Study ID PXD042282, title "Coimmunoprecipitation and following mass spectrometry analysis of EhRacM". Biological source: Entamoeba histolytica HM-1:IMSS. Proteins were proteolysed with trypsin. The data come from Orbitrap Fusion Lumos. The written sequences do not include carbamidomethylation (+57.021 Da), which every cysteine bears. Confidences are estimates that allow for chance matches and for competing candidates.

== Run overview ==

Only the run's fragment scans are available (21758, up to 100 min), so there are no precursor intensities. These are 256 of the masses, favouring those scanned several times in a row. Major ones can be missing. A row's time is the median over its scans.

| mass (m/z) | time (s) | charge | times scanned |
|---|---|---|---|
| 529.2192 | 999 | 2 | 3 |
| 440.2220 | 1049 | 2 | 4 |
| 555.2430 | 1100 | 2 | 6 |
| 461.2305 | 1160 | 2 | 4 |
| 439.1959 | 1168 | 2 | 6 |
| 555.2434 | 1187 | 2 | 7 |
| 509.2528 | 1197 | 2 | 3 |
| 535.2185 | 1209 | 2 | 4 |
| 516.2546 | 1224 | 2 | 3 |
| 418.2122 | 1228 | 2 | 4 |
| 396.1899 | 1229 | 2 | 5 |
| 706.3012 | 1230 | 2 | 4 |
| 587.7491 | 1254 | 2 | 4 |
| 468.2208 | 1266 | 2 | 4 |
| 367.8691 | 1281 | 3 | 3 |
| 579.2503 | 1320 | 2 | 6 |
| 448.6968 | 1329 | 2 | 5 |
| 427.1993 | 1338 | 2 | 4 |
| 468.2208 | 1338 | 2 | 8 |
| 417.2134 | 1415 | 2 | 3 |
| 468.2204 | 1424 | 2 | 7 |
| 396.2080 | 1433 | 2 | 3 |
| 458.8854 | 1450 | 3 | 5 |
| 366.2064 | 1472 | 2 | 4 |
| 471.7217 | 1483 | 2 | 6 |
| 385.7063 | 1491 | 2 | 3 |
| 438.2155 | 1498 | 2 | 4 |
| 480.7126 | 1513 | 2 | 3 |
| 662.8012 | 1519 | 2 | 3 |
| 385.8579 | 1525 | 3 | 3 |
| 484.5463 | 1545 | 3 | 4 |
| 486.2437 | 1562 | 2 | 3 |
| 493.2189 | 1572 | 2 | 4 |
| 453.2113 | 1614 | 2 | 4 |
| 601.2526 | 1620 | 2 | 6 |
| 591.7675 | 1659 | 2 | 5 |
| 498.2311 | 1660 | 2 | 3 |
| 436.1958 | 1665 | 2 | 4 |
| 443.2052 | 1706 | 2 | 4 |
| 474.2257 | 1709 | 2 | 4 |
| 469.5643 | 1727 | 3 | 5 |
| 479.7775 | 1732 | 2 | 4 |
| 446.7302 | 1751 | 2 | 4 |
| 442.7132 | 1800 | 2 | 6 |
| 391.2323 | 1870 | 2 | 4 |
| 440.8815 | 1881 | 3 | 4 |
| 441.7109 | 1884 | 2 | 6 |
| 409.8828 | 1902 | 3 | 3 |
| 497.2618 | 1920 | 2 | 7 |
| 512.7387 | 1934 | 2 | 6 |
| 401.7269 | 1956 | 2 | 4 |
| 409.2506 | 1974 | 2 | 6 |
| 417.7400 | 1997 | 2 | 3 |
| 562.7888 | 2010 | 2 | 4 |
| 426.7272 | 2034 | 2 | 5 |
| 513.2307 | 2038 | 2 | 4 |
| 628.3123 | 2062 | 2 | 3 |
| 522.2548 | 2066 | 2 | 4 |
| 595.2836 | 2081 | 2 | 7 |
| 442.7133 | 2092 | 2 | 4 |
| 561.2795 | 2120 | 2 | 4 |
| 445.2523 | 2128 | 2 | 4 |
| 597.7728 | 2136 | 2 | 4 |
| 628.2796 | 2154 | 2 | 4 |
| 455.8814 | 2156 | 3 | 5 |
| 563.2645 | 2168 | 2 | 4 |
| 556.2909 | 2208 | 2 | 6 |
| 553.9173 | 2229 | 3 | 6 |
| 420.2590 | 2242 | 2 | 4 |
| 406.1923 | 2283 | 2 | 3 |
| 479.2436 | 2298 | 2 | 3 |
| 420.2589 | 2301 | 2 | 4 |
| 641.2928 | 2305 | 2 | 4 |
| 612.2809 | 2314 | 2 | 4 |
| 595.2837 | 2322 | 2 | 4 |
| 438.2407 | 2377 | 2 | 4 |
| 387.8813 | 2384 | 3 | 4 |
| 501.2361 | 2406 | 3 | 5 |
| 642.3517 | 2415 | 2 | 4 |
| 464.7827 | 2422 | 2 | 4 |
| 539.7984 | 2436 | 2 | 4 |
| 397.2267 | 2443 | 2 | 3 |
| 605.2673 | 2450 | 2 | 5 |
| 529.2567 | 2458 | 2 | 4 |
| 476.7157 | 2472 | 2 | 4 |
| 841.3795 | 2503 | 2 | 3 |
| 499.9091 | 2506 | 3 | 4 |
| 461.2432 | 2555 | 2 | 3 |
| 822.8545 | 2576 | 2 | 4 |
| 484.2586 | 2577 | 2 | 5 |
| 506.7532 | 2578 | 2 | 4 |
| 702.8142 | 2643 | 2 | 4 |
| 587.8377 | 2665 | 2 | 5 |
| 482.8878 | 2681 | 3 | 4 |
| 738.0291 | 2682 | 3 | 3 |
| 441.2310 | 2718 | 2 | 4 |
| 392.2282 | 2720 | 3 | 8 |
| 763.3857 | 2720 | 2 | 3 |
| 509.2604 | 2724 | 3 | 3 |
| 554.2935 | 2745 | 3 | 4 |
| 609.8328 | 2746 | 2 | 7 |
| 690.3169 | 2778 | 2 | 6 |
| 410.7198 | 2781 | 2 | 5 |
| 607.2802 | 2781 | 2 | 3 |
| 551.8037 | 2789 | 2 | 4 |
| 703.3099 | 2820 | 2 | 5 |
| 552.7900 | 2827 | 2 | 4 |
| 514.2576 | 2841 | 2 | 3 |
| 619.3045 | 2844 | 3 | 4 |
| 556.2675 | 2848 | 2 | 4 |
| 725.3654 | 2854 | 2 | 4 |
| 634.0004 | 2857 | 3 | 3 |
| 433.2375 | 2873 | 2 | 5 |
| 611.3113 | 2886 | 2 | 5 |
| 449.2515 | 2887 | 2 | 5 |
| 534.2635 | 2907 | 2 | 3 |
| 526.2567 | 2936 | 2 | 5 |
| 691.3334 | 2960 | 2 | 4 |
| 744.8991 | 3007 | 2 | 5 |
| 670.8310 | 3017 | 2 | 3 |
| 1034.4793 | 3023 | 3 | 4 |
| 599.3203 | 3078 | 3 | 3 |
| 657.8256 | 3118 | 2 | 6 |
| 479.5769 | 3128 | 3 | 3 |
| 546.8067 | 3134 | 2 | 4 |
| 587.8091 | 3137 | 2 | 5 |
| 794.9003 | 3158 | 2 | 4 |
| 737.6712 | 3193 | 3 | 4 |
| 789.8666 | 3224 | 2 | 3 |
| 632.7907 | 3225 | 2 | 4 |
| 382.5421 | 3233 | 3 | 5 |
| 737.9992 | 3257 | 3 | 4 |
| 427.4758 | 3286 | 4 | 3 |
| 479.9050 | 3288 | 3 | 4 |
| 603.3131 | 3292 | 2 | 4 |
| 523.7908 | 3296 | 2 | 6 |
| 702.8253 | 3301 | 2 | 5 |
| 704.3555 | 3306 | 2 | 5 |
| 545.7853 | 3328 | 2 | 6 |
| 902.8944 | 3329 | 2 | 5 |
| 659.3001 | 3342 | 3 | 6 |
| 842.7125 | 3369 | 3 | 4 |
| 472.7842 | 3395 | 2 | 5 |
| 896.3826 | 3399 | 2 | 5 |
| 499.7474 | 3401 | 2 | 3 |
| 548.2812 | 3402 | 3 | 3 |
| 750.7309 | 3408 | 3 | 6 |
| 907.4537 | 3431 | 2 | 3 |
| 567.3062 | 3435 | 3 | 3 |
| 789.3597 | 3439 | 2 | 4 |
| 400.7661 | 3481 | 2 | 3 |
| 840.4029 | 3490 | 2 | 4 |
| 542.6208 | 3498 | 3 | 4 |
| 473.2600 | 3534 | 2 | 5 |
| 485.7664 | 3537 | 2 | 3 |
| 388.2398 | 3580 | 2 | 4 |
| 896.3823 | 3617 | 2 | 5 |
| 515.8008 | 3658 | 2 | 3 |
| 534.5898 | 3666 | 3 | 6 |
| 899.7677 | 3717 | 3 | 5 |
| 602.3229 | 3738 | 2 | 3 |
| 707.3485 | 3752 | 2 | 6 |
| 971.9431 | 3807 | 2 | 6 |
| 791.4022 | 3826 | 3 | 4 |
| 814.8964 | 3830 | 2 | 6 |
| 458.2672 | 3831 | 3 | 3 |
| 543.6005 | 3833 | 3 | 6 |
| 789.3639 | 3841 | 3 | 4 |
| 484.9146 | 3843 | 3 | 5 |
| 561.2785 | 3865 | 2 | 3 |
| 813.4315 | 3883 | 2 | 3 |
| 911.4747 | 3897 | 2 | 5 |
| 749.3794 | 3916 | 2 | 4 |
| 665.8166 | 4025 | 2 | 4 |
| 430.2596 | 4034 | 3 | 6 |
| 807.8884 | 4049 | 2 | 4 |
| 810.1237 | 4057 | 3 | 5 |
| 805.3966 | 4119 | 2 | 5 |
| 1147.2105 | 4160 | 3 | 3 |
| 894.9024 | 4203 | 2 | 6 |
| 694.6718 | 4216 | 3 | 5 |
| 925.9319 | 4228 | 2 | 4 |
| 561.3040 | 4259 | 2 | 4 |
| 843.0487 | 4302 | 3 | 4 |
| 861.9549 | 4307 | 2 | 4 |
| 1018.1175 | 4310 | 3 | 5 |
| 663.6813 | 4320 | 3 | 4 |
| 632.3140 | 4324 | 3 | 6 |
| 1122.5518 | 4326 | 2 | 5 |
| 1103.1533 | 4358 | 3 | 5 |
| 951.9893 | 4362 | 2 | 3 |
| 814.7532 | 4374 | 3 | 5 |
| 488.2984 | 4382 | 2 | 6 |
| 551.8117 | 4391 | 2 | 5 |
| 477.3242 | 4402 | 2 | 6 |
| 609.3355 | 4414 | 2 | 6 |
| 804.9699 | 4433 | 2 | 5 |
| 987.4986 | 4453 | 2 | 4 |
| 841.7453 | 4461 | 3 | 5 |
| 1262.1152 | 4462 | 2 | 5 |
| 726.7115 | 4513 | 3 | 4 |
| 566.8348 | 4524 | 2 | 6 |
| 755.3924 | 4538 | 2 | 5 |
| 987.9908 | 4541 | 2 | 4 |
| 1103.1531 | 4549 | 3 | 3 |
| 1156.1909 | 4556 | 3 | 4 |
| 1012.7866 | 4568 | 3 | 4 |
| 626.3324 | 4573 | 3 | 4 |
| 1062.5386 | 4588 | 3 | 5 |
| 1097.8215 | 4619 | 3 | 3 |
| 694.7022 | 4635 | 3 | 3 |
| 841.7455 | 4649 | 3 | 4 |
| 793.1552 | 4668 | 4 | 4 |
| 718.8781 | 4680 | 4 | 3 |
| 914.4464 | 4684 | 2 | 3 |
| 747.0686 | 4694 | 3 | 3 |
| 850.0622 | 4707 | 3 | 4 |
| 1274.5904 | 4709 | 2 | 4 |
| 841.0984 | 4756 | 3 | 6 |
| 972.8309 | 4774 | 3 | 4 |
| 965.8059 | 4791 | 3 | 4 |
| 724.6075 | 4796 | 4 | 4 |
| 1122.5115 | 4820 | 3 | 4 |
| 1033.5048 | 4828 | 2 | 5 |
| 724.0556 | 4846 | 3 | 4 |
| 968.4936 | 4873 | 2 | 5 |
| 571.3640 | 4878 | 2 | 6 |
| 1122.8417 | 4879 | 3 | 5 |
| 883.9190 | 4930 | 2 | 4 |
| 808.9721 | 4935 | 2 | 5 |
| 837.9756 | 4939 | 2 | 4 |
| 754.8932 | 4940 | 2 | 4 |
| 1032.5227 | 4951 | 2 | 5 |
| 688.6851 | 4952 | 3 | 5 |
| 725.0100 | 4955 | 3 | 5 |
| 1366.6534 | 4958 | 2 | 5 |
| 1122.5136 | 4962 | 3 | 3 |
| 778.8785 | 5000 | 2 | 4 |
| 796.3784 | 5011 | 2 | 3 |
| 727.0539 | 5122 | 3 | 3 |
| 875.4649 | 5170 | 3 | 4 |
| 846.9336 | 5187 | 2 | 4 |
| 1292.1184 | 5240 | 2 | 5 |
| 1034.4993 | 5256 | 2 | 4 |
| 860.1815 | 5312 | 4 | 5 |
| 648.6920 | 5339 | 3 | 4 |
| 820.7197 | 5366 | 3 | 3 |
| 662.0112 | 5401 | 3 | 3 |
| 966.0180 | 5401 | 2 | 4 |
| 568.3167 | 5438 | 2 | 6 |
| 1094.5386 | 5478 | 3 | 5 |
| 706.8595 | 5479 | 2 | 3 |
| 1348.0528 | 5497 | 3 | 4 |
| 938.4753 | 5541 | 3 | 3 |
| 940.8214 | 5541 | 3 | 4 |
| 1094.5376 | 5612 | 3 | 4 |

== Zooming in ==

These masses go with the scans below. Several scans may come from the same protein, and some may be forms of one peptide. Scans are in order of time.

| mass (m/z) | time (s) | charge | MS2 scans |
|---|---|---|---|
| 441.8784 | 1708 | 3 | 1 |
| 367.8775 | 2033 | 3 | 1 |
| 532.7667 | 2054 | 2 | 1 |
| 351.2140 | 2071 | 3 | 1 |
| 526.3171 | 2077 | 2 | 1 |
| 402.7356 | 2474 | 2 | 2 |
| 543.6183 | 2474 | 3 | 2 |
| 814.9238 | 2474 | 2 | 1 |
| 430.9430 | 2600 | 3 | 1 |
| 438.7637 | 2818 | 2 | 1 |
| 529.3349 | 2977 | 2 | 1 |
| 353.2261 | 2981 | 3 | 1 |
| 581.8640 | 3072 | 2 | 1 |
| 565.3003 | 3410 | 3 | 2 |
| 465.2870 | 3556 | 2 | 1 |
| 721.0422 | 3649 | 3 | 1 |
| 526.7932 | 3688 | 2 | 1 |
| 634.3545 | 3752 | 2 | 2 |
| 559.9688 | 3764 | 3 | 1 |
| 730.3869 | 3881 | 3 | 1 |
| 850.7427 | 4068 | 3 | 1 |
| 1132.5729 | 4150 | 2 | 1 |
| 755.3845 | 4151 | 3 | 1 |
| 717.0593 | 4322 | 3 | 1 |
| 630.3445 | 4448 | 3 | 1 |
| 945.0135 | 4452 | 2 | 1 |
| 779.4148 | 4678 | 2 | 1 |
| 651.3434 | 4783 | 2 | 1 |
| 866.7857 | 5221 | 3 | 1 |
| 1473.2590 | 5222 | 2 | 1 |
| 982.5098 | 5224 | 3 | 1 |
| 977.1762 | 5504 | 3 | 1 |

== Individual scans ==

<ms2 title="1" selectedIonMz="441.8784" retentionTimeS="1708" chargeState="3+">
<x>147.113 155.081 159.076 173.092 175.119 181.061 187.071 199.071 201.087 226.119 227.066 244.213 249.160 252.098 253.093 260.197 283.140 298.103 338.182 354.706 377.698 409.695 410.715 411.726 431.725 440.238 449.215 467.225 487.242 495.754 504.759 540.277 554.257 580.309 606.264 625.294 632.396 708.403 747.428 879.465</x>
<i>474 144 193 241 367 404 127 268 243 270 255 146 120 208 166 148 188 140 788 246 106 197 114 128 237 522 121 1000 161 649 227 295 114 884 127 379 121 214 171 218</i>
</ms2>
Suggested sequence: EDAEGNKIEYR (99%)
From: rRNA 2'-O-methyltransferase fibrillarin (EHI_118840, C4LYN2)
Assignments: y3 at 467.225, y4 at 580.309, y2 at 338.182, y8-H2O 2+ at 495.754, y7 2+ at 440.238, y1 at 175.119, y9 2+ at 540.277, b2-H2O at 227.066, y5 2+ at 354.706, int AE at 201.087, int AE-CO at 173.092, y7-NH3 2+ at 431.725, y8 2+ at 504.759, y7 at 879.465, y5 at 708.403, int DA-CO at 159.076, b3-H2O at 298.103, y6 2+ at 411.726, int DA at 187.071, y3-H2O at 449.215
Further peaks fit a co-eluting peptide: HDTSLALK (2+, m/z 442.75): y1 at 147.113, b2 at 253.093, y2 at 260.197, b5 at 554.257, b6 at 625.294, y6 at 632.396, y7 at 747.428

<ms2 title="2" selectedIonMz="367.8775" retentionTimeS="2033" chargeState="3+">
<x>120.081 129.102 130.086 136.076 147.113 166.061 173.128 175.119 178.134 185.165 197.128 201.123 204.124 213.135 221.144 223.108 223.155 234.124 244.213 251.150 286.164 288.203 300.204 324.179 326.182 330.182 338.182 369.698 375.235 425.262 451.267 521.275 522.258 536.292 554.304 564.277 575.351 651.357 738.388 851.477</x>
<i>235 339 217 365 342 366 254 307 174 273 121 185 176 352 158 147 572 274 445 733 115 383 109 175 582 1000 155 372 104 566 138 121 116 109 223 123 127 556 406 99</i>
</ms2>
Suggested sequence: LHISPEHIR (99%)
From: Large ribosomal subunit protein eL21 (RPL21, P38653)
Assignments: b6-H2O 2+ at 330.182, b2 at 251.150, y5 2+ at 326.182, a2 at 223.155, y3 at 425.262, y5 at 651.357, y6 at 738.388, y2 at 288.203, y6 2+ at 369.698, y3 2+ at 213.135, y1 at 175.119, int IS-CO at 173.128, y4 at 554.304, int IS at 201.123, int HIS at 338.182, b4 at 451.267, y4-H2O at 536.292, y7 at 851.477

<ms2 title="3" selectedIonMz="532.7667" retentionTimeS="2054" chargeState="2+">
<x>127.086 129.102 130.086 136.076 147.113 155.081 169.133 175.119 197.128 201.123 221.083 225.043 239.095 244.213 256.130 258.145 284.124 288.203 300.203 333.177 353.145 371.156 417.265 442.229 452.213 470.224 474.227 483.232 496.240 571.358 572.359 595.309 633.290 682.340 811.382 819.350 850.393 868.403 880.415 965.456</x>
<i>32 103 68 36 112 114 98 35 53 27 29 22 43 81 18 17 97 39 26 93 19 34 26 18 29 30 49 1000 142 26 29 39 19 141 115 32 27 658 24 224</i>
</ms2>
Suggested sequence: VPGESVYGEK (99%)
From: rRNA 2'-O-methyltransferase fibrillarin (EHI_118840, C4LYN2)
Assignments: y9 2+ at 483.232, y8 at 868.403, y9 at 965.456, y4 at 496.240, y6 at 682.340, y7 at 811.382, int PG at 155.081, y1 at 147.113, y1-H2O at 129.102, a2 at 169.133, int PGE at 284.124, y3 at 333.177, y1-NH3 at 130.086, b2 at 197.128, y9-H2O 2+ at 474.227, y5 at 595.309, imm Y at 136.076, int PGES at 371.156, int PG-CO at 127.086, b5 at 470.224, b5-H2O at 452.213, y8-H2O at 850.393, int PGESVY at 633.290, a5 at 442.229, y2-H2O at 258.145

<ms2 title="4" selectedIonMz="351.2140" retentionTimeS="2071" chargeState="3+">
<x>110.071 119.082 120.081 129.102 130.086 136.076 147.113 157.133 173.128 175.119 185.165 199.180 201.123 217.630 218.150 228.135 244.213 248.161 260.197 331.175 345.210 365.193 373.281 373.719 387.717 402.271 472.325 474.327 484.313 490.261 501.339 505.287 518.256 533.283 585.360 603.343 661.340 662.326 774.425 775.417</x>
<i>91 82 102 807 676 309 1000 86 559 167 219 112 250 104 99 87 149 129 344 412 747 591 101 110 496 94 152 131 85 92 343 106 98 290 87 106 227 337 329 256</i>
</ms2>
Suggested sequence: QPRPAELIK (90%)
From: Large ribosomal subunit protein eL21 (RPL21, P38653)
Assignments: y1 at 147.113, y1-H2O at 129.102, precursor-H2O 3+ at 345.210, y1-NH3 at 130.086, b3-NH3 at 365.193, b7-H2O 2+ at 387.717, b6-H2O 2+ at 331.175, y2 at 260.197, b6-NH3 at 662.326, b7-H2O at 774.425, b5-NH3 at 533.283, b7-NH3 at 775.417, b6-H2O at 661.340, y3 at 373.281, y4-H2O at 484.313

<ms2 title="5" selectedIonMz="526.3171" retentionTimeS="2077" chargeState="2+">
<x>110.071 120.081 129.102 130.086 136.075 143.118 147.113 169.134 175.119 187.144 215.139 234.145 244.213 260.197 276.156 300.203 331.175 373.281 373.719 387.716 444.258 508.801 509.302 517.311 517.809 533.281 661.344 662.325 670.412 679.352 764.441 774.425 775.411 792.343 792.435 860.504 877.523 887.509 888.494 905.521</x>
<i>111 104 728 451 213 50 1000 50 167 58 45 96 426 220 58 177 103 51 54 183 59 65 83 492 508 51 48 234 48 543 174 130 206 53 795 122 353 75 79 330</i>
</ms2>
Same neutral mass as scan 4, in a different charge state and at about the same time. The peaks in common include scan 4's y1, y2 and y3.
Suggested sequence: QPRPAELIK (99%)
From: Large ribosomal subunit protein eL21 (RPL21, P38653)
Assignments: y1 at 147.113, b7 at 792.435, y1-H2O at 129.102, b6 at 679.352, precursor-H2O 2+ isotope at 517.809, precursor-H2O 2+ at 517.311, y1-NH3 at 130.086, a8 at 877.523, b8 at 905.521, b6-NH3 at 662.325, y2 at 260.197, b7-NH3 at 775.411, b7-H2O 2+ at 387.716, a7 at 764.441, b7-H2O at 774.425, b6-H2O 2+ at 331.175, b8-NH3 at 888.494, b8-H2O at 887.509, b8-H2O 2+ at 444.258, y3 at 373.281, b5-NH3 at 533.281, b6-H2O at 661.344, y6 at 670.412

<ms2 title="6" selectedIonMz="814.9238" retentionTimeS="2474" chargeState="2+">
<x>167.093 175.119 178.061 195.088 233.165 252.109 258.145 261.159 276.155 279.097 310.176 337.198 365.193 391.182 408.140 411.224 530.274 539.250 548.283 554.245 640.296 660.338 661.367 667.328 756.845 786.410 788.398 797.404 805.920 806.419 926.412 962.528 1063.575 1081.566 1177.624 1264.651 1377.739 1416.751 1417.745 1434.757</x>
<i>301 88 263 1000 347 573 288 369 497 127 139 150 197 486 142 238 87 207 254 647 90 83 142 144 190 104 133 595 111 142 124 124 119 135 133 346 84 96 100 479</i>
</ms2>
Suggested sequence: GHGLSNTSTILHTYK (99%)
From: Large ribosomal subunit protein eL21 (RPL21, P38653)
Assignments: b2 at 195.088, b3 at 252.109, y13 at 1434.757, y11 at 1264.651, a2 at 167.093, int GLS at 258.145, y4 at 548.283, y3 at 411.224, b4 at 365.193, a4 at 337.198, precursor-H2O 2+ isotope at 806.419, y5 at 661.367, y2 at 310.176, b11 at 1081.566, y10 at 1177.624, y8 at 962.528, y9 at 1063.575, precursor-H2O 2+ at 805.920, y14 2+ at 786.410, y13-H2O isotope at 1417.745, y13-H2O at 1416.751, y4-H2O at 530.274, y12 at 1377.739, b13 2+ at 660.338

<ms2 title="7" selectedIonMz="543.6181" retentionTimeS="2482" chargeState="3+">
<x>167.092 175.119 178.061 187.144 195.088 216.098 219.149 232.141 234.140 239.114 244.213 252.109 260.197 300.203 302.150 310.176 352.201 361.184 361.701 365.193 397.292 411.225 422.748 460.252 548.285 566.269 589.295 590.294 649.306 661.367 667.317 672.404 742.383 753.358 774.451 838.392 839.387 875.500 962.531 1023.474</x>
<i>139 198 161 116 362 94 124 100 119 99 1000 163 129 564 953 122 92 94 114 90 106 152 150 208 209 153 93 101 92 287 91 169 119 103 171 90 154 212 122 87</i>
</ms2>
Same neutral mass as scan 6, at another charge and at about the same time. Recurring here: that scan's b2, b3, b4, y2, y3, y4, y5 and y8.
Suggested sequence: GHGLSNTSTILHTYK (99%)
From: Large ribosomal subunit protein eL21 (RPL21, P38653)
Assignments: b2 at 195.088, y5 at 661.367, y7 at 875.500, y4 at 548.285, y6 at 774.451, b3 at 252.109, b6 at 566.269, y3 at 411.225, a2 at 167.092, y2 at 310.176, y8 at 962.531, int LHT at 352.201, b7-H2O at 649.306, b7 at 667.317, b4 at 365.193

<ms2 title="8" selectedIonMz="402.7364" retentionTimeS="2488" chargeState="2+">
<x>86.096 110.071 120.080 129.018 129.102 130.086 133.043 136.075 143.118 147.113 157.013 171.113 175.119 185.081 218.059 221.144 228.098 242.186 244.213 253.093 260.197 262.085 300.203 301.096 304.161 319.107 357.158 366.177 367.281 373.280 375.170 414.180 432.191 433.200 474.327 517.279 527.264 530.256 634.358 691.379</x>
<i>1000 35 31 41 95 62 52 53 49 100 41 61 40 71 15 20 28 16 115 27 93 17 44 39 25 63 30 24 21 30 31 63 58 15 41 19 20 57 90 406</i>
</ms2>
Suggested sequence: LGCTILK (99%)
From: rRNA 2'-O-methyltransferase fibrillarin (EHI_118840, C4LYN2)
Assignments: imm L/I at 86.096, y6 at 691.379, y1 at 147.113, y1-H2O at 129.102, y2 at 260.197, y5 at 634.358, int GCT at 319.107, b4-H2O at 414.180, y1-NH3 at 130.086, b2 at 171.113, b4 at 432.191, imm C(cam) at 133.043, a2 at 143.118, y4 at 474.327, int GCT-H2O at 301.096, int CTI at 375.170, int CTI-H2O at 357.158, y3 at 373.280, b5-H2O at 527.264, int CT at 262.085, y2-H2O at 242.186, int GC at 218.059

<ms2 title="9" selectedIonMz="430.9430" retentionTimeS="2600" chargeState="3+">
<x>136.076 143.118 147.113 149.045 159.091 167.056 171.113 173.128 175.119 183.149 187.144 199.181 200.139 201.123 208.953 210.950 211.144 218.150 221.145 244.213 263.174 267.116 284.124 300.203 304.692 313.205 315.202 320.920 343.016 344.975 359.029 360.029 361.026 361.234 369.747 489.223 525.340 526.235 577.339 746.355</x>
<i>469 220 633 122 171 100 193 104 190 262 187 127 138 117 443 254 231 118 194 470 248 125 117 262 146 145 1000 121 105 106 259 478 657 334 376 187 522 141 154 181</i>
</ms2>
Suggested sequence: KEGKPLLPLPAK (90%)
From: Large ribosomal subunit protein eL21 (RPL21, P38653)
Assignments: y3 at 315.202, y1 at 147.113, y5 at 525.340, y5 2+ at 263.174, y2-H2O at 200.139, y2 at 218.150, y2-NH3 at 201.123

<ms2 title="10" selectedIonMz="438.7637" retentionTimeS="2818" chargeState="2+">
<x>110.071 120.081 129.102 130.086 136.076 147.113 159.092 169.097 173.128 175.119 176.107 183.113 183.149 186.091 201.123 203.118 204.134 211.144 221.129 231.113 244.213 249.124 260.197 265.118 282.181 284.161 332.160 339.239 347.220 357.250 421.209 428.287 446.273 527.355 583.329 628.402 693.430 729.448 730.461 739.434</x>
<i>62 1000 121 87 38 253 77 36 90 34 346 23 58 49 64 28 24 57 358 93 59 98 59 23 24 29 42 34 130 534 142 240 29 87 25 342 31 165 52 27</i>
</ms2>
Suggested sequence: FTTVAPLK (99%)
From: Large ribosomal subunit protein eL21 (RPL21, P38653)
Assignments: imm F at 120.081, y3 at 357.250, a2 at 221.129, y6 at 628.402, y1 at 147.113, y4 at 428.287, y7 at 729.448, y1-H2O at 129.102, b2 at 249.124, b2-H2O at 231.113, int TV-CO at 173.128, y1-NH3 at 130.086, y5 at 527.355, int TV at 201.123, y2 at 260.197, int PL-CO at 183.149, int PL at 211.144, b3-H2O at 332.160, int AP at 169.097, y3-H2O at 339.239, int APL at 282.181, int TV-H2O at 183.113

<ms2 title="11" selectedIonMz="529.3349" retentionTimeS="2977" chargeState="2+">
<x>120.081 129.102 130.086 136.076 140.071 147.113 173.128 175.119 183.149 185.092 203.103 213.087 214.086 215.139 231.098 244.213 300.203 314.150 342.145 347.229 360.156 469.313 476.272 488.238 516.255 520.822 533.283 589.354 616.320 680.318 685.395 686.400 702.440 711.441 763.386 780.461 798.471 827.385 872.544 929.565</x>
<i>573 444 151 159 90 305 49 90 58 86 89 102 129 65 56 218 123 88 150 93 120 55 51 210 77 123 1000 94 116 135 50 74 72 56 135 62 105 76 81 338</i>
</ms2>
Suggested sequence: KGGLIIESIK (99%)
From: rRNA 2'-O-methyltransferase fibrillarin (EHI_118840, C4LYN2)
Assignments: y1-H2O at 129.102, y9 at 929.565, y1 at 147.113, y1-NH3 at 130.086, precursor-NH3 2+ at 520.822, b8 at 798.471, y5 at 589.354, y3 at 347.229, y8 at 872.544, y6 at 702.440, b8-H2O at 780.461, b7 at 711.441, b5 at 469.313, y4 at 476.272

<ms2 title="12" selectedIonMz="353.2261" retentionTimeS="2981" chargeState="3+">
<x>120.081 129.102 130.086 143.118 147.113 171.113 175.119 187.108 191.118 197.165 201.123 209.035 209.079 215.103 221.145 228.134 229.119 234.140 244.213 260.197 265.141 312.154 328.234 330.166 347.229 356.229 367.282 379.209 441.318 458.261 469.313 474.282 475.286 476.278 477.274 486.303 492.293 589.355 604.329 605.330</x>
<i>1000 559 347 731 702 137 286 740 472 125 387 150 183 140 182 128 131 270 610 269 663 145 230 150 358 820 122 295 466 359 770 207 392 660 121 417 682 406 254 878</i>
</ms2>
Same neutral mass as scan 11, in a different charge state and at about the same time. The peaks in common include that scan's b5, y1, y3 and y5.
Suggested sequence: KGGLIIESIK (99%)
From: rRNA 2'-O-methyltransferase fibrillarin (EHI_118840, C4LYN2)
Assignments: b4 at 356.229, b5 at 469.313, y1 at 147.113, y1-H2O at 129.102, a5 at 441.318, y5 at 589.355, y4-H2O at 458.261, y3 at 347.229, y1-NH3 at 130.086, y2 at 260.197, a4 at 328.234, int IES at 330.166, int IES-H2O at 312.154, int GGL at 228.134

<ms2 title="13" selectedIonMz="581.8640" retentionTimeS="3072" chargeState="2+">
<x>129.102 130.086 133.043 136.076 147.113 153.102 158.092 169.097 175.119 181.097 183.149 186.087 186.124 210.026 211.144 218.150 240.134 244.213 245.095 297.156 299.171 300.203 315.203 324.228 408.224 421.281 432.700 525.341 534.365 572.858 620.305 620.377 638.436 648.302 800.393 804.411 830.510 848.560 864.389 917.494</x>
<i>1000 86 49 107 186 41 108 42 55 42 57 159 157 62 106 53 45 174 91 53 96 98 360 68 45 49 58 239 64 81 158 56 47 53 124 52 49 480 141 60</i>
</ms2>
Against scan 9, this peptide measures about 128.09 Da lighter. Shared peaks include scan 9's y1, y2, y3 and y5.
Suggested sequence: EGKPLLPLPAK (99%)
From: Large ribosomal subunit protein eL21 (RPL21, P38653)
Assignments: y1-H2O at 129.102, y8 at 848.560, y3 at 315.203, y5 at 525.341, y1 at 147.113, y1-NH3 at 130.086, precursor-H2O 2+ at 572.858, int PLL at 324.228, int PLLPL at 534.365, b6-H2O at 620.377, y2 at 218.150, b3-H2O at 297.156, int PLLP at 421.281, b8-H2O at 830.510
Further peaks fit a co-eluting peptide: NAIPM[Oxidation]PDFGGK (2+, m/z 581.78): b2 at 186.087, b3 at 299.171, y4 at 408.224, y6 at 620.305, y8 at 864.389

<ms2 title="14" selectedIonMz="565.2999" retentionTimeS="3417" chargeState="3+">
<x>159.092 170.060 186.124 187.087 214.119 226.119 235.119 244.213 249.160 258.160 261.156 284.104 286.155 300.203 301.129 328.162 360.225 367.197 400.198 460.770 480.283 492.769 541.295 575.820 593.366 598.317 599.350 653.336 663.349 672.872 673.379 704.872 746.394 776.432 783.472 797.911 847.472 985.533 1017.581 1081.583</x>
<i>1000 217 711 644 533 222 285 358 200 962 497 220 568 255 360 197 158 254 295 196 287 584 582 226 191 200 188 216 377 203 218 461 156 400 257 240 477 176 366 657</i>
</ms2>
Suggested sequence: VWNVNPHAIGVM[Oxidation]VNK (99%)
From: Large ribosomal subunit protein eL21 (RPL21, P38653)
Assignments: imm W at 159.092, a2 at 258.160, int NV-CO at 186.124, y10 at 1081.583, y9 2+ at 492.769, y10 2+ at 541.295, b2 at 286.155, int NV at 214.119, y2 at 261.156, y8 at 847.472, y13 2+ at 704.872, y7 at 776.432, y6 at 663.349, y10-CH4SO at 1017.581, int WN at 301.129, b3 at 400.198, int PH at 235.119, y8-CH4SO at 783.472, y14 2+ at 797.911, y13-CH4SO 2+ isotope at 673.379, y13-CH4SO 2+ at 672.872, y11 2+ at 598.317, int NVN at 328.162, y9-CH4SO 2+ at 460.770, y6-CH4SO at 599.350, y3 at 360.225

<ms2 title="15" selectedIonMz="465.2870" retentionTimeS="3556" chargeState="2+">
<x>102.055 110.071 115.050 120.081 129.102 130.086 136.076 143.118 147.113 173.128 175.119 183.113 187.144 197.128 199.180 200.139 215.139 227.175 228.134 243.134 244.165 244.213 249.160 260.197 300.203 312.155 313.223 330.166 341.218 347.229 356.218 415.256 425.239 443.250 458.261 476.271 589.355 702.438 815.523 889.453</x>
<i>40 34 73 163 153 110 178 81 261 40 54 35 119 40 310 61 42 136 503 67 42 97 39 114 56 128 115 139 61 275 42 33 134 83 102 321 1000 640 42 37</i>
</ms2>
Against scan 11, the neutral mass is about 128.10 Da lighter. The peaks in common include that scan's y1, y3, y4, y5 and y6. Moved by the same mass: that scan's b5 to 341.218 (b4 here).
Suggested sequence: GGLIIESIK (99%)
From: rRNA 2'-O-methyltransferase fibrillarin (EHI_118840, C4LYN2)
Assignments: y5 at 589.355, y6 at 702.438, b3 at 228.134, y4 at 476.271, int LI-CO at 199.180, y3 at 347.229, y1 at 147.113, y1-H2O at 129.102, int IES at 330.166, int LI at 227.175, int IES-H2O at 312.155, a4 at 313.223, y2 at 260.197, y1-NH3 at 130.086, y4-H2O at 458.261, int IIES at 443.250, b2 at 115.050, int IE at 243.134, b4 at 341.218, a3 at 200.139, int IIE at 356.218, y7 at 815.523, int IE-CO at 215.139, imm E at 102.055

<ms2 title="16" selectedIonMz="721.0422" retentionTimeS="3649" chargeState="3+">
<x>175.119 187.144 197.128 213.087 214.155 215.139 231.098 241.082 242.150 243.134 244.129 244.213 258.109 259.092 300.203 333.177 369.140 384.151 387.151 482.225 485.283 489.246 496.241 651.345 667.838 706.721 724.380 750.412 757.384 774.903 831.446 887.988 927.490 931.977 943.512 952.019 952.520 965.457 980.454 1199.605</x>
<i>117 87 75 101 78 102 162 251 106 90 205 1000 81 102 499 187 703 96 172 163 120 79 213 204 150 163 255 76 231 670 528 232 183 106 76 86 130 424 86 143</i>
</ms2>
Relative to scan 3, this peptide measures about 1096.59 Da heavier. The peaks in common include scan 3's y3, y4 and y9.
Suggested sequence: EEQLLTINRVPGESVYGEK (99%)
From: rRNA 2'-O-methyltransferase fibrillarin (EHI_118840, C4LYN2)
Assignments: b3-H2O at 369.140, y14 2+ at 774.903, y15 2+ at 831.446, y9 at 965.457, y13 2+ at 724.380, b2-H2O at 241.082, y16 2+ at 887.988, y4 at 496.241, y3 at 333.177, b3 at 387.151, b4-H2O at 482.225, a2 at 231.098, y12 2+ at 667.838, y17 2+ isotope at 952.520, int TINR at 485.283, int QL at 242.150, int LT at 215.139, b2 at 259.092, int LT-CO at 187.144, y17 2+ at 952.019, int EQ at 258.109, int QL-CO at 214.155, y17-NH3 2+ at 943.512, int VP at 197.128

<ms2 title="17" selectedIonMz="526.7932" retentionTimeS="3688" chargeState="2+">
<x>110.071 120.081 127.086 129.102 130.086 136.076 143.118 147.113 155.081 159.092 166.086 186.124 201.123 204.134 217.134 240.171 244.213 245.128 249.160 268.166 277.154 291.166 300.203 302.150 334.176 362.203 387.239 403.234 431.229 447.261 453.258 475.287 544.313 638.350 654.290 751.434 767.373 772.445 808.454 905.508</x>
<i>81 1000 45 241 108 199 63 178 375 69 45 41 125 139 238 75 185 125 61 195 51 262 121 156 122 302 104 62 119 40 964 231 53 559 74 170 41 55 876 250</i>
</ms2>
Suggested sequence: FPGIYIASGK (99%)
From: rRNA 2'-O-methyltransferase fibrillarin (EHI_118840, C4LYN2)
Assignments: imm F at 120.081, y9 2+ at 453.258, y8 at 808.454, y6 at 638.350, int PG at 155.081, y4 at 362.203, y3 at 291.166, y9 at 905.508, y1-H2O at 129.102, a2 at 217.134, y5 at 475.287, imm Y at 136.076, int PGI at 268.166, y1 at 147.113, y7 at 751.434, b3 at 302.150, y2 at 204.134, b2 at 245.128, int GIY at 334.176, int PGIY at 431.229, y1-NH3 at 130.086, int IY-CO at 249.160, int PGIYI at 544.313, int IY at 277.154, int PG-CO at 127.086, y2-H2O at 186.124, int GIYI at 447.261

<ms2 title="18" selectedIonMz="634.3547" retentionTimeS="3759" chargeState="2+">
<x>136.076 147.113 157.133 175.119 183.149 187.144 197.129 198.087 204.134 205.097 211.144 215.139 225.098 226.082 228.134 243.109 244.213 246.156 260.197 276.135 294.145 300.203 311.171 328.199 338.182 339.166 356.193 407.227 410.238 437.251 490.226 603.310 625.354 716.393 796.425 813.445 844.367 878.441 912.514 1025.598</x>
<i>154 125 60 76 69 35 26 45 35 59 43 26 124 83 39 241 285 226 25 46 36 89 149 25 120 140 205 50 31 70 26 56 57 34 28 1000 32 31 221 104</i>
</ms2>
Suggested sequence: QNIVPIIEDAR (99%)
From: rRNA 2'-O-methyltransferase fibrillarin (EHI_118840, C4LYN2)
Assignments: y7 at 813.445, b2 at 243.109, y2 at 246.156, y8 at 912.514, b3 at 356.193, b3-NH3 at 339.166, b2-H2O at 225.098, b3-H2O at 338.182, y9 at 1025.598, b2-NH3 at 226.082, y1 at 175.119, b4-H2O at 437.251, int PI-CO at 183.149, precursor-H2O 2+ at 625.354, y5 at 603.310, y7 2+ at 407.227, int PI at 211.144, int NI at 228.134, y6 at 716.393, y7-NH3 at 796.425, y4 at 490.226, int VP at 197.129, a3 at 328.199

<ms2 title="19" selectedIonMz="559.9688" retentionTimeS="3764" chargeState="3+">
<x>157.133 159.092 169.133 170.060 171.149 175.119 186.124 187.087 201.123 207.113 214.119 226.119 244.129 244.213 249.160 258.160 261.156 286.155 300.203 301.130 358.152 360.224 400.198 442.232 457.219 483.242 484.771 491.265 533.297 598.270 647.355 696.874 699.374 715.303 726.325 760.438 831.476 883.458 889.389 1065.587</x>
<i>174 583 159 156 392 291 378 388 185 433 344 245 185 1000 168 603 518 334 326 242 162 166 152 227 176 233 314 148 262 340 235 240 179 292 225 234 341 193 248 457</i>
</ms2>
Against scan 14, this peptide measures about 15.99 Da lighter. Shared peaks include that scan's b2, b3, y2 and y3. Moved by the same mass, divided by the ion's charge: that scan's y6 to 647.355, y7 to 760.438, y8 to 831.476, y9 2+ to 484.771, y10 to 1065.587.
Suggested sequence: VWNVNPHAIGVMVNK (99%)
From: Large ribosomal subunit protein eL21 (RPL21, P38653)
Assignments: a2 at 258.160, imm W at 159.092, y2 at 261.156, y10 at 1065.587, int NV-CO at 186.124, int NV at 214.119, y8 at 831.476, b2 at 286.155, y9 2+ at 484.771, y10 2+ at 533.297, int WN at 301.130, y13 2+ at 696.874, y6 at 647.355, y7 at 760.438, y2-NH3 at 244.129, y3 at 360.224, b3 at 400.198, y4 at 491.265

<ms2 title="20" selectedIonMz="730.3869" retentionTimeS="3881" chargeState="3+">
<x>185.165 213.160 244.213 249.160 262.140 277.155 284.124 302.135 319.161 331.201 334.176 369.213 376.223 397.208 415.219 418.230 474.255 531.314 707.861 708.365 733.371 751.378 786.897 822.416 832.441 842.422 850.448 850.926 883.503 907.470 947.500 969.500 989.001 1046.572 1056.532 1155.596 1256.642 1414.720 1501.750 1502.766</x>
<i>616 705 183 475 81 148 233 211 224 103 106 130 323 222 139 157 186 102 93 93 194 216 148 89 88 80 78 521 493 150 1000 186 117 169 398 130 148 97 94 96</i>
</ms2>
Suggested sequence: VLYIGAASGTTVSHVSDIVGDK (99%)
From: rRNA 2'-O-methyltransferase fibrillarin (EHI_118840, C4LYN2)
Assignments: b2 at 213.160, a2 at 185.165, y18 2+ at 850.926, int LY-CO at 249.160, y10 at 1056.532, b3 at 376.223, y3 at 319.161, y15 2+ at 751.378, y3-NH3 at 302.135, y7 at 733.371, y9 at 969.500, y4 at 418.230, y19 2+ at 907.470, int LY at 277.155, y12 at 1256.642, y16 2+ at 786.897, y11 at 1155.596, y20 2+ at 989.001, int YIG at 334.176, y5 at 531.314, y14 at 1414.720, y15 isotope at 1502.766, y15 at 1501.750, y14 2+ at 707.861, y14 2+ isotope at 708.365, y17 2+ at 822.416, y2 at 262.140
Further peaks fit a co-eluting peptide: EATIVPPAQIM[Oxidation]FK (2+, m/z 730.90): b4 at 415.219, y7 at 850.448, y8 at 947.500, y9 at 1046.572

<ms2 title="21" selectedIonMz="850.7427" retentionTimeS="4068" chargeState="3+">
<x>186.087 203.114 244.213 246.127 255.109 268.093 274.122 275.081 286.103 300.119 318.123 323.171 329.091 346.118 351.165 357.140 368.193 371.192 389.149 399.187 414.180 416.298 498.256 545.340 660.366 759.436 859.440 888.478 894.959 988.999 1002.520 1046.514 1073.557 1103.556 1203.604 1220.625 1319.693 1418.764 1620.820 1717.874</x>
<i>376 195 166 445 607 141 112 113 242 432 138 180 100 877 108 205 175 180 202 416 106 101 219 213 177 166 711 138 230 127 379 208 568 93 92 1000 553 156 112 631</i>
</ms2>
Suggested sequence: ANCIDSTAPSDVVFANEVDELRK (99%)
From: rRNA 2'-O-methyltransferase fibrillarin (EHI_118840, C4LYN2)
Assignments: y10 at 1220.625, b3 at 346.118, y15 2+ at 859.440, y15 at 1717.874, y9 at 1073.557, y11 at 1319.693, int CI-CO at 246.127, int PSD at 300.119, int PSDV at 399.187, y8 at 1002.520, b2 at 186.087, y16 2+ at 894.959, int PSDVV at 498.256, y4 at 545.340, y19 2+ at 1046.514, int CID at 389.149, y5 at 660.366, y6 at 759.436, y12 at 1418.764, y7 at 888.478, a3 at 318.123, y18 2+ at 988.999, int NC at 275.081, y14 at 1620.820, int CI at 274.122, y3 at 416.298, b3-NH3 at 329.091, y10-NH3 at 1203.604

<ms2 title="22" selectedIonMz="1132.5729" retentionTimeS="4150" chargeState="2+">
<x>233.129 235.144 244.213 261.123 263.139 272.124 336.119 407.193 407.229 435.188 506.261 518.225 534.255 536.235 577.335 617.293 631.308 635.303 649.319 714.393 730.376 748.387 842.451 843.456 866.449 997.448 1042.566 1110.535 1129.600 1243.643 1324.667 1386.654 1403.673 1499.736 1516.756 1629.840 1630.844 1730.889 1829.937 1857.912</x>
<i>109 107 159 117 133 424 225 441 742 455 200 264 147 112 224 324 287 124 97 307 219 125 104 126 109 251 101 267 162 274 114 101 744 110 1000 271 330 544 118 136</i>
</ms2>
Suggested sequence: VGDYVTILCNSSIQHGLPYK (99%)
From: Large ribosomal subunit protein eL21 (RPL21, P38653)
Assignments: y13 at 1516.756, y12 at 1403.673, y3 at 407.229, y15 at 1730.889, b4 at 435.188, a4 at 407.193, b3 at 272.124, y14 isotope at 1630.844, b6-H2O at 617.293, y6 at 714.393, y11 at 1243.643, y14 at 1629.840, int GDY at 336.119, y5 at 577.335, b7-H2O at 730.376, a5 at 506.261, y10 at 1129.600, b5 at 534.255, b17 at 1857.912, int YV at 263.139, b8-H2O at 843.456, b7 at 748.387, b6 at 635.303, int PY at 261.123, y13-NH3 at 1499.736, int PY-CO at 233.129, int YV-CO at 235.144, y7 at 842.451, y12-NH3 at 1386.654, y9 at 1042.566

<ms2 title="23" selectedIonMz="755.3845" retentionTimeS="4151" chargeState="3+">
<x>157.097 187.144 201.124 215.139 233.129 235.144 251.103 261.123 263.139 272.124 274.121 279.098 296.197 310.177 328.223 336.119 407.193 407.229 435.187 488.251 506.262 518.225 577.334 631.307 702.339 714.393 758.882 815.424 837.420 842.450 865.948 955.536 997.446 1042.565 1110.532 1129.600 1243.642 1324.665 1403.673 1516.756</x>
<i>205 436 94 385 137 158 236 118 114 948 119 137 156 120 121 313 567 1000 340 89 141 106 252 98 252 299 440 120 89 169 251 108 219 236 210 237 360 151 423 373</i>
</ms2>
Same neutral mass as scan 22, in a different charge state and at about the same time. The peaks in common include that scan's y5, y6, y7, y9, y10, y11, y12 and y13.
Suggested sequence: VGDYVTILCNSSIQHGLPYK (99%)
From: Large ribosomal subunit protein eL21 (RPL21, P38653)
Assignments: y3 at 407.229, b3 at 272.124, a4 at 407.193, y13 2+ at 758.882, int TI-CO at 187.144, y12 at 1403.673, int TI at 215.139, y13 at 1516.756, y11 at 1243.642, b4 at 435.187, int GDY at 336.119, y6 at 714.393, y5 at 577.334, y12 2+ at 702.339, y15 2+ at 865.948, y10 at 1129.600, int DY-CO at 251.103, y9 at 1042.565, b2 at 157.097, y7 at 842.450, int YV-CO at 235.144, int PY-CO at 233.129, int DY at 279.098, int TIL at 328.223, y14 2+ at 815.424, y2 at 310.177, int LC at 274.121, int PY at 261.123, int YV at 263.139, y8 at 955.536, int VT at 201.124, int TILC at 488.251

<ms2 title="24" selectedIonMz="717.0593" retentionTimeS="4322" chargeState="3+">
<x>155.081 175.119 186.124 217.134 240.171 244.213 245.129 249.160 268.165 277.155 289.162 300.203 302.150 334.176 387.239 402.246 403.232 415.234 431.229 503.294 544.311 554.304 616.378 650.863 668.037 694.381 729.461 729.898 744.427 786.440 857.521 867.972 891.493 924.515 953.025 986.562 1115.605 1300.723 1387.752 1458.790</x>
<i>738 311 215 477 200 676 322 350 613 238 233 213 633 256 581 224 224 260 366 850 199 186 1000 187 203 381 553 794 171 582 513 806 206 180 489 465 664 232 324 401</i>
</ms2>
Compared with scan 17, the neutral mass is about 1096.58 Da heavier. Recurring here: scan 17's b2 and b3. Shifted by that mass: that scan's y2 to 1300.723 (y11 here), y3 to 1387.752 (y12 here), y4 to 1458.790 (y13 here).
Suggested sequence: FPGIYIASGKEEQLLTINR (99%)
From: rRNA 2'-O-methyltransferase fibrillarin (EHI_118840, C4LYN2)
Assignments: y5 at 616.378, y4 at 503.294, y15 2+ at 867.972, y13 2+ at 729.898, int PG at 155.081, y9 at 1115.605, b3 at 302.150, int PGI at 268.165, y14 2+ at 786.440, a4 at 387.239, y6 at 729.461, y7 at 857.521, y17 2+ at 953.025, a2 at 217.134, y8 at 986.562, y13 at 1458.790, y12 2+ at 694.381, int PGIY at 431.229, int IY-CO at 249.160, y12 at 1387.752, b2 at 245.129, y1 at 175.119, b4 at 415.234, int GIY at 334.176, int IY at 277.155, y2 at 289.162, y11 at 1300.723, y3 at 402.246, int GK at 186.124, y18 3+ at 668.037, int PGIYI at 544.311, y11 2+ at 650.863, y16 2+ at 924.515

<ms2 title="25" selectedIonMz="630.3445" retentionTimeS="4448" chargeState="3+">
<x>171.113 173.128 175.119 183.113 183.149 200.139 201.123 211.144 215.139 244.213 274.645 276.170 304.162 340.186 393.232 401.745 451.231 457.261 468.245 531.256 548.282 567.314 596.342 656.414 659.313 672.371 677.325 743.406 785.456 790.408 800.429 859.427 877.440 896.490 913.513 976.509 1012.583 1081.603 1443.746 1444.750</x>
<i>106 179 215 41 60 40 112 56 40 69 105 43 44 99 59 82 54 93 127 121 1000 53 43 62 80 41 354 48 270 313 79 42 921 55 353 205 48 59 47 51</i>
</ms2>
Suggested sequence: LGFKPLEQVSLEPFER (99%)
From: rRNA 2'-O-methyltransferase fibrillarin (EHI_118840, C4LYN2)
Assignments: y4 at 548.282, y7 at 877.440, y5 at 677.325, b8 at 913.513, y6 at 790.408, b7 at 785.456, y1 at 175.119, y8 at 976.509, int SL-CO at 173.128, int PLEQ at 468.245, y4-NH3 at 531.256, int SL at 201.123, b2 at 171.113, y4 2+ at 274.645, int PLE at 340.186, b8 2+ at 457.261, y5-H2O at 659.313, b6 at 656.414, int PL-CO at 183.149, b10-H2O at 1081.603, b7 2+ at 393.232, int PL at 211.144, b8-NH3 at 896.490, y3 at 451.231, int PLEQV at 567.314, y12 isotope at 1444.750, b9 at 1012.583, y12 at 1443.746, y2 at 304.162, int FK at 276.170, y7-H2O at 859.427, int SL-H2O at 183.113

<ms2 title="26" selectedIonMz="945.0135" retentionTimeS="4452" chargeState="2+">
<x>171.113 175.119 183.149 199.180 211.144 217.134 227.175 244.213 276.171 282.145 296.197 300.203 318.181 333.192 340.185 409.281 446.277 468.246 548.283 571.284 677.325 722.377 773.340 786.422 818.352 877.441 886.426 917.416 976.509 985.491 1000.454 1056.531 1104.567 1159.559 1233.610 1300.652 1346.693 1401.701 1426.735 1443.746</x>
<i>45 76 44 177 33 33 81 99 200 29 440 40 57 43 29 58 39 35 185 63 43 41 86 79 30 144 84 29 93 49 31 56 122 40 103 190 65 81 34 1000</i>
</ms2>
The same neutral mass as scan 25, at another charge and at about the same time. Shared peaks include that scan's b2, y1, y4, y5, y7, y8 and y12.
Suggested sequence: LGFKPLEQVSLEPFER (99%)
From: rRNA 2'-O-methyltransferase fibrillarin (EHI_118840, C4LYN2)
Assignments: y12 at 1443.746, int FK at 276.171, y4 at 548.283, y7 at 877.441, y9 at 1104.567, y10 at 1233.610, y8 at 976.509, y13 2+ at 786.422, y1 at 175.119, y11 at 1346.693, b3 at 318.181, b2 at 171.113, int PL-CO at 183.149, y5 at 677.325, int GFK at 333.192, y12 2+ at 722.377, b4 at 446.277, int PLEQ at 468.246, int PL at 211.144, int PLE at 340.185

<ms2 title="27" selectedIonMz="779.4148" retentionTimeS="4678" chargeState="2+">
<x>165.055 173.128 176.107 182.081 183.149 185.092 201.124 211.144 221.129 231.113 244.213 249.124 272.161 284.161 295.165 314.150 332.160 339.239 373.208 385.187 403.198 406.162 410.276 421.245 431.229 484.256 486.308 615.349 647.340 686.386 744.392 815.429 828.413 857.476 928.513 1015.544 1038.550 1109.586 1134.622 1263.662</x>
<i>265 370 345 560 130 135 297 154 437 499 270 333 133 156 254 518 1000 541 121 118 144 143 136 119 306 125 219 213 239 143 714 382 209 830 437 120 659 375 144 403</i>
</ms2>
Compared with scan 10, the neutral mass is about 681.30 Da heavier. Recurring here: scan 10's b2. Shifted by that mass: scan 10's y1 to 828.413 (y6 here), y3 to 1038.550 (y8 here), y4 to 1109.586 (y9 here).
Suggested sequence: FTTVAPLKFEELY (99%)
From: Large ribosomal subunit protein eL21 (RPL21, P38653)
Assignments: b3-H2O at 332.160, int PLKFEE at 744.392, y8 at 1038.550, y1 at 182.081, int PLK at 339.239, b2-H2O at 231.113, a2 at 221.129, b11 at 1263.662, y9 at 1109.586, int TV-CO at 173.128, b2 at 249.124, b4-H2O at 431.229, int TV at 201.124, y2 at 295.165, int PLKF at 486.308, int PLKFE at 615.349, y6 at 828.413, int PL at 211.144, b10 at 1134.622, int FEE at 406.162, int APLK at 410.276, int TVA at 272.161, int PL-CO at 183.149, int TTVA at 373.208, b8-NH3 2+ at 421.245

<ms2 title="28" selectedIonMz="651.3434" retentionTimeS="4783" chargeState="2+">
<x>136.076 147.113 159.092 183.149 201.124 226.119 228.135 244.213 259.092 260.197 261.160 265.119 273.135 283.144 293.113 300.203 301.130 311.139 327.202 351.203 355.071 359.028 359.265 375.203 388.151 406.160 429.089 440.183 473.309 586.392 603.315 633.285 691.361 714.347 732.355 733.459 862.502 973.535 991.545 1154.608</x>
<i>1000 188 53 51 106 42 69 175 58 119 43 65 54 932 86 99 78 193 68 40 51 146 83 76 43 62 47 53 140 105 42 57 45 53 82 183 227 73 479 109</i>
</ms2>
Suggested sequence: FYEEFLNVLK (99%)
From: TLDc domain-containing protein (EHI_000790, C4LZC8)
Assignments: imm Y at 136.076, a2 at 283.144, y8 at 991.545, y7 at 862.502, b2 at 311.139, y1 at 147.113, y6 at 733.459, y4 at 473.309, y2 at 260.197, y9 at 1154.608, y5 at 586.392, int YE at 293.113, y3 at 359.265, int FLN at 375.203, y8-H2O at 973.535, int LN at 228.135, int LNV at 327.202, int YE-CO at 265.119, int EEF at 406.160, int EE at 259.092, b3 at 440.183, int FL at 261.160, int EEF-H2O at 388.151

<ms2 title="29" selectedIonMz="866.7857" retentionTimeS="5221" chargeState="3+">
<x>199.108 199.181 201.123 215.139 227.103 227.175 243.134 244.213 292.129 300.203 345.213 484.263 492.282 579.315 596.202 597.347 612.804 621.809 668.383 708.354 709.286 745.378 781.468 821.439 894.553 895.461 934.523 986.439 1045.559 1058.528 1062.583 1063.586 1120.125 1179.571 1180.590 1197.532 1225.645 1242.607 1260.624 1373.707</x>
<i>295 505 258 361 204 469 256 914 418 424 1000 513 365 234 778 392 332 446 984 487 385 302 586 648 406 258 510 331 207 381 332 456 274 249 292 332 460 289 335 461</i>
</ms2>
Suggested sequence: LIDRPDQGYTTLYQLIESFPTK (99%)
From: Long-chain-fatty-acid--CoA ligase, putative (EHI_025090, C4MB19)
Assignments: y3 at 345.213, y7 at 821.439, y8 at 934.523, a2 at 199.181, y6 at 708.354, b2 at 227.175, b12 at 1373.707, y10 at 1225.645, b11-H2O 2+ at 621.809, int YQ at 292.129, b9 at 1058.528, y4 at 492.282, int TL at 215.139, b11 at 1260.624, y9 at 1062.583, int PT at 199.108, b11-H2O at 1242.607, b8 at 895.461, int IE at 243.134, y5 at 579.315, y9-NH3 at 1045.559

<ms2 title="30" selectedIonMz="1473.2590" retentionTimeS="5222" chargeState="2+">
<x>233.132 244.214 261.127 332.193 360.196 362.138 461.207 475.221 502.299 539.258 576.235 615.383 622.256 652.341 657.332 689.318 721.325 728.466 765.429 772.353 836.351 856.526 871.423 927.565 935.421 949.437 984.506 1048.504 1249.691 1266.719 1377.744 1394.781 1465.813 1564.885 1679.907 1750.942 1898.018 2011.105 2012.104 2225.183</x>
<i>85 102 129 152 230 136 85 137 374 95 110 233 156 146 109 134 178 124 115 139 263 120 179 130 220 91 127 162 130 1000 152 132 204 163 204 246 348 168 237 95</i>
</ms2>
Suggested sequence: M[Oxidation]LVDM[Oxidation]VDVIFADVAQPNQAQIIGLNAK (99%)
From: rRNA 2'-O-methyltransferase fibrillarin (EHI_118840, C4LYN2)
Assignments: y12 at 1266.719, y5 at 502.299, y18 at 1898.018, b7 at 836.351, y17 at 1750.942, y19 isotope at 2012.104, y6 at 615.383, b3 at 360.196, b8 at 935.421, y14 at 1465.813, y16 at 1679.907, b8-CH4SO at 871.423, b6 at 721.325, y19 at 2011.105, y15 at 1564.885, b9 at 1048.504, b5 at 622.256, y13-NH3 at 1377.744, y3 at 332.193, int PNQAQI at 652.341, b7-CH4SO at 772.353, b4 at 475.221, int VDM[Oxidation] at 362.138, y13 at 1394.781, y12-NH3 at 1249.691, y9 at 927.565, b2 at 261.127, b9-CH4SO at 984.506, y7 at 728.466, y8 at 856.526, b6-CH4SO at 657.332, int PNQAQ at 539.258, y21 at 2225.183, int VDM[Oxidation]V at 461.207, a2 at 233.132

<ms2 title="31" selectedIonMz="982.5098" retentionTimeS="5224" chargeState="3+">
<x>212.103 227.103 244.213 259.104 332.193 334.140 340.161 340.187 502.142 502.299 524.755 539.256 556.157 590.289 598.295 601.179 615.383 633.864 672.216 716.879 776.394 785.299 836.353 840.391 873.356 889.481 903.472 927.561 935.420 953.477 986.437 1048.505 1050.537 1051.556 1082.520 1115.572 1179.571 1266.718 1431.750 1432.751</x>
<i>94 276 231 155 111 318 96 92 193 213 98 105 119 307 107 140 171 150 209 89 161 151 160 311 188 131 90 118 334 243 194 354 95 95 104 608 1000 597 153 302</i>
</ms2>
Same neutral mass as scan 30, in a different charge state and at about the same time. The peaks in common include that scan's b7, b8, b9, y3, y5, y6, y9 and y12.
Suggested sequence: M[Oxidation]LVDM[Oxidation]VDVIFADVAQPNQAQIIGLNAK (90%)
From: rRNA 2'-O-methyltransferase fibrillarin (EHI_118840, C4LYN2)
Assignments: y12 at 1266.718, b9 at 1048.505, b8 at 935.420, int FAD at 334.140, y5 at 502.299, y6 at 615.383, b7 at 836.353, y12 2+ at 633.864, y9 at 927.561, y3 at 332.193, int PNQAQ at 539.256, int QPN at 340.161

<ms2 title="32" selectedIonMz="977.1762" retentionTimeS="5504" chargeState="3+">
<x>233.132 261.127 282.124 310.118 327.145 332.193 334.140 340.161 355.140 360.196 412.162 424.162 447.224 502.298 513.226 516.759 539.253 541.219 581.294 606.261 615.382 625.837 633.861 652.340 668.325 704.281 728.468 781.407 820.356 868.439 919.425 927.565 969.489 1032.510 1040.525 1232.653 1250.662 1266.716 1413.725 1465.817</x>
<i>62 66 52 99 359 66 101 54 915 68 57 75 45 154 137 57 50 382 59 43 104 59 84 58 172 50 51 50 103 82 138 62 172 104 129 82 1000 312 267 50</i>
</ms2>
Relative to scan 30, the neutral mass is about 16.00 Da lighter. The peaks in common include scan 30's b3, y3, y5, y6, y7, y9, y12 and y14. Moved by the same mass: that scan's b5 to 606.261, b7 to 820.356, b8 to 919.425, b9 to 1032.510.
Suggested sequence: M[Oxidation]LVDMVDVIFADVAQPNQAQIIGLNAK (95%)
From: rRNA 2'-O-methyltransferase fibrillarin (EHI_118840, C4LYN2)
Assignments: y12 at 1266.716, y5 at 502.298, b8 at 919.425, y6 at 615.382, b9 at 1032.510, b7 at 820.356, int FAD at 334.140, y12 2+ at 633.861, b3 at 360.196, b2 at 261.127, y3 at 332.193, y9 at 927.565, a2 at 233.132, int PNQAQI at 652.340, int QPN at 340.161, y7 at 728.468, int PNQAQ at 539.253, y14 at 1465.817, int IFAD at 447.224, b5 at 606.261

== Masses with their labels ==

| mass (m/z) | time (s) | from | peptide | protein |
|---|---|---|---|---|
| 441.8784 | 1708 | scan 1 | EDAEGNKIEYR | rRNA 2'-O-methyltransferase fibrillarin (C4LYN2) |
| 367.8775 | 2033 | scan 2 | LHISPEHIR | RPL21 |
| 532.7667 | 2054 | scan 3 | VPGESVYGEK | rRNA 2'-O-methyltransferase fibrillarin (C4LYN2) |
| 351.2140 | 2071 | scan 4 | QPRPAELIK | RPL21 |
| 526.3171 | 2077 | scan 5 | QPRPAELIK | RPL21 |
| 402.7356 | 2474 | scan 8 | LGCTILK | rRNA 2'-O-methyltransferase fibrillarin (C4LYN2) |
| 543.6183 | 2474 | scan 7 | GHGLSNTSTILHTYK | RPL21 |
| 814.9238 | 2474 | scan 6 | GHGLSNTSTILHTYK | RPL21 |
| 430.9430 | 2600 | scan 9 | KEGKPLLPLPAK | RPL21 |
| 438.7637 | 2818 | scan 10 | FTTVAPLK | RPL21 |
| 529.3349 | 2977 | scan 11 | KGGLIIESIK | rRNA 2'-O-methyltransferase fibrillarin (C4LYN2) |
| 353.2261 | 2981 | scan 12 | KGGLIIESIK | rRNA 2'-O-methyltransferase fibrillarin (C4LYN2) |
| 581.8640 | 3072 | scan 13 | EGKPLLPLPAK | RPL21 |
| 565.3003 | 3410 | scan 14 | VWNVNPHAIGVM[Oxidation]VNK | RPL21 |
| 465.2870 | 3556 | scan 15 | GGLIIESIK | rRNA 2'-O-methyltransferase fibrillarin (C4LYN2) |
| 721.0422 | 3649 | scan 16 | EEQLLTINRVPGESVYGEK | rRNA 2'-O-methyltransferase fibrillarin (C4LYN2) |
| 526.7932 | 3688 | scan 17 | FPGIYIASGK | rRNA 2'-O-methyltransferase fibrillarin (C4LYN2) |
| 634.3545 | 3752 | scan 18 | QNIVPIIEDAR | rRNA 2'-O-methyltransferase fibrillarin (C4LYN2) |
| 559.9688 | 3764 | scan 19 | VWNVNPHAIGVMVNK | RPL21 |
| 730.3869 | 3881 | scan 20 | VLYIGAASGTTVSHVSDIVGDK | rRNA 2'-O-methyltransferase fibrillarin (C4LYN2) |
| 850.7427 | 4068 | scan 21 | ANCIDSTAPSDVVFANEVDELRK | rRNA 2'-O-methyltransferase fibrillarin (C4LYN2) |
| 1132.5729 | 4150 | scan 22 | VGDYVTILCNSSIQHGLPYK | RPL21 |
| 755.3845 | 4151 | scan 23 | VGDYVTILCNSSIQHGLPYK | RPL21 |
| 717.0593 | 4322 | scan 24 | FPGIYIASGKEEQLLTINR | rRNA 2'-O-methyltransferase fibrillarin (C4LYN2) |
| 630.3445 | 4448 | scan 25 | LGFKPLEQVSLEPFER | rRNA 2'-O-methyltransferase fibrillarin (C4LYN2) |
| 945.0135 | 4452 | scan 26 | LGFKPLEQVSLEPFER | rRNA 2'-O-methyltransferase fibrillarin (C4LYN2) |
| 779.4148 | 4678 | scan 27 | FTTVAPLKFEELY | RPL21 |
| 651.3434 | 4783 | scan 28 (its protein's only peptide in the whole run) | FYEEFLNVLK | TLDc domain-containing protein (C4LZC8) (rests on one peptide) |
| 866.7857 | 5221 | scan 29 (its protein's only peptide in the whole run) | LIDRPDQGYTTLYQLIESFPTK | Long-chain-fatty-acid--CoA ligase, putative (C4MB19) (rests on one peptide) |
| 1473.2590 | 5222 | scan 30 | M[Oxidation]LVDM[Oxidation]VDVIFADVAQPNQAQIIGLNAK | rRNA 2'-O-methyltransferase fibrillarin (C4LYN2) |
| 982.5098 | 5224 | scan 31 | M[Oxidation]LVDM[Oxidation]VDVIFADVAQPNQAQIIGLNAK | rRNA 2'-O-methyltransferase fibrillarin (C4LYN2) |
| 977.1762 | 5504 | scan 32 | M[Oxidation]LVDMVDVIFADVAQPNQAQIIGLNAK | rRNA 2'-O-methyltransferase fibrillarin (C4LYN2) |

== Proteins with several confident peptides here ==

- Scans 1, 3, 8, 11, 12, 15, 16, 17, 18, 20, 21, 24, 25, 26, 30, 31 and 32: 13 peptides of rRNA 2'-O-methyltransferase fibrillarin (EHI_118840, C4LYN2). These scans cover residues 79-107, 112-122, 131-137, 150-171, 195-205, 212-238 and 243-291 of its 305 residues.
- Scans 2, 4, 5, 6, 7, 9, 10, 13, 14, 19, 22, 23 and 27: 9 peptides of Large ribosomal subunit protein eL21 (RPL21, P38653). These scans cover residues 21-55, 64-78, 89-97, 124-135, 140-148 and 154-166 of its 166 residues.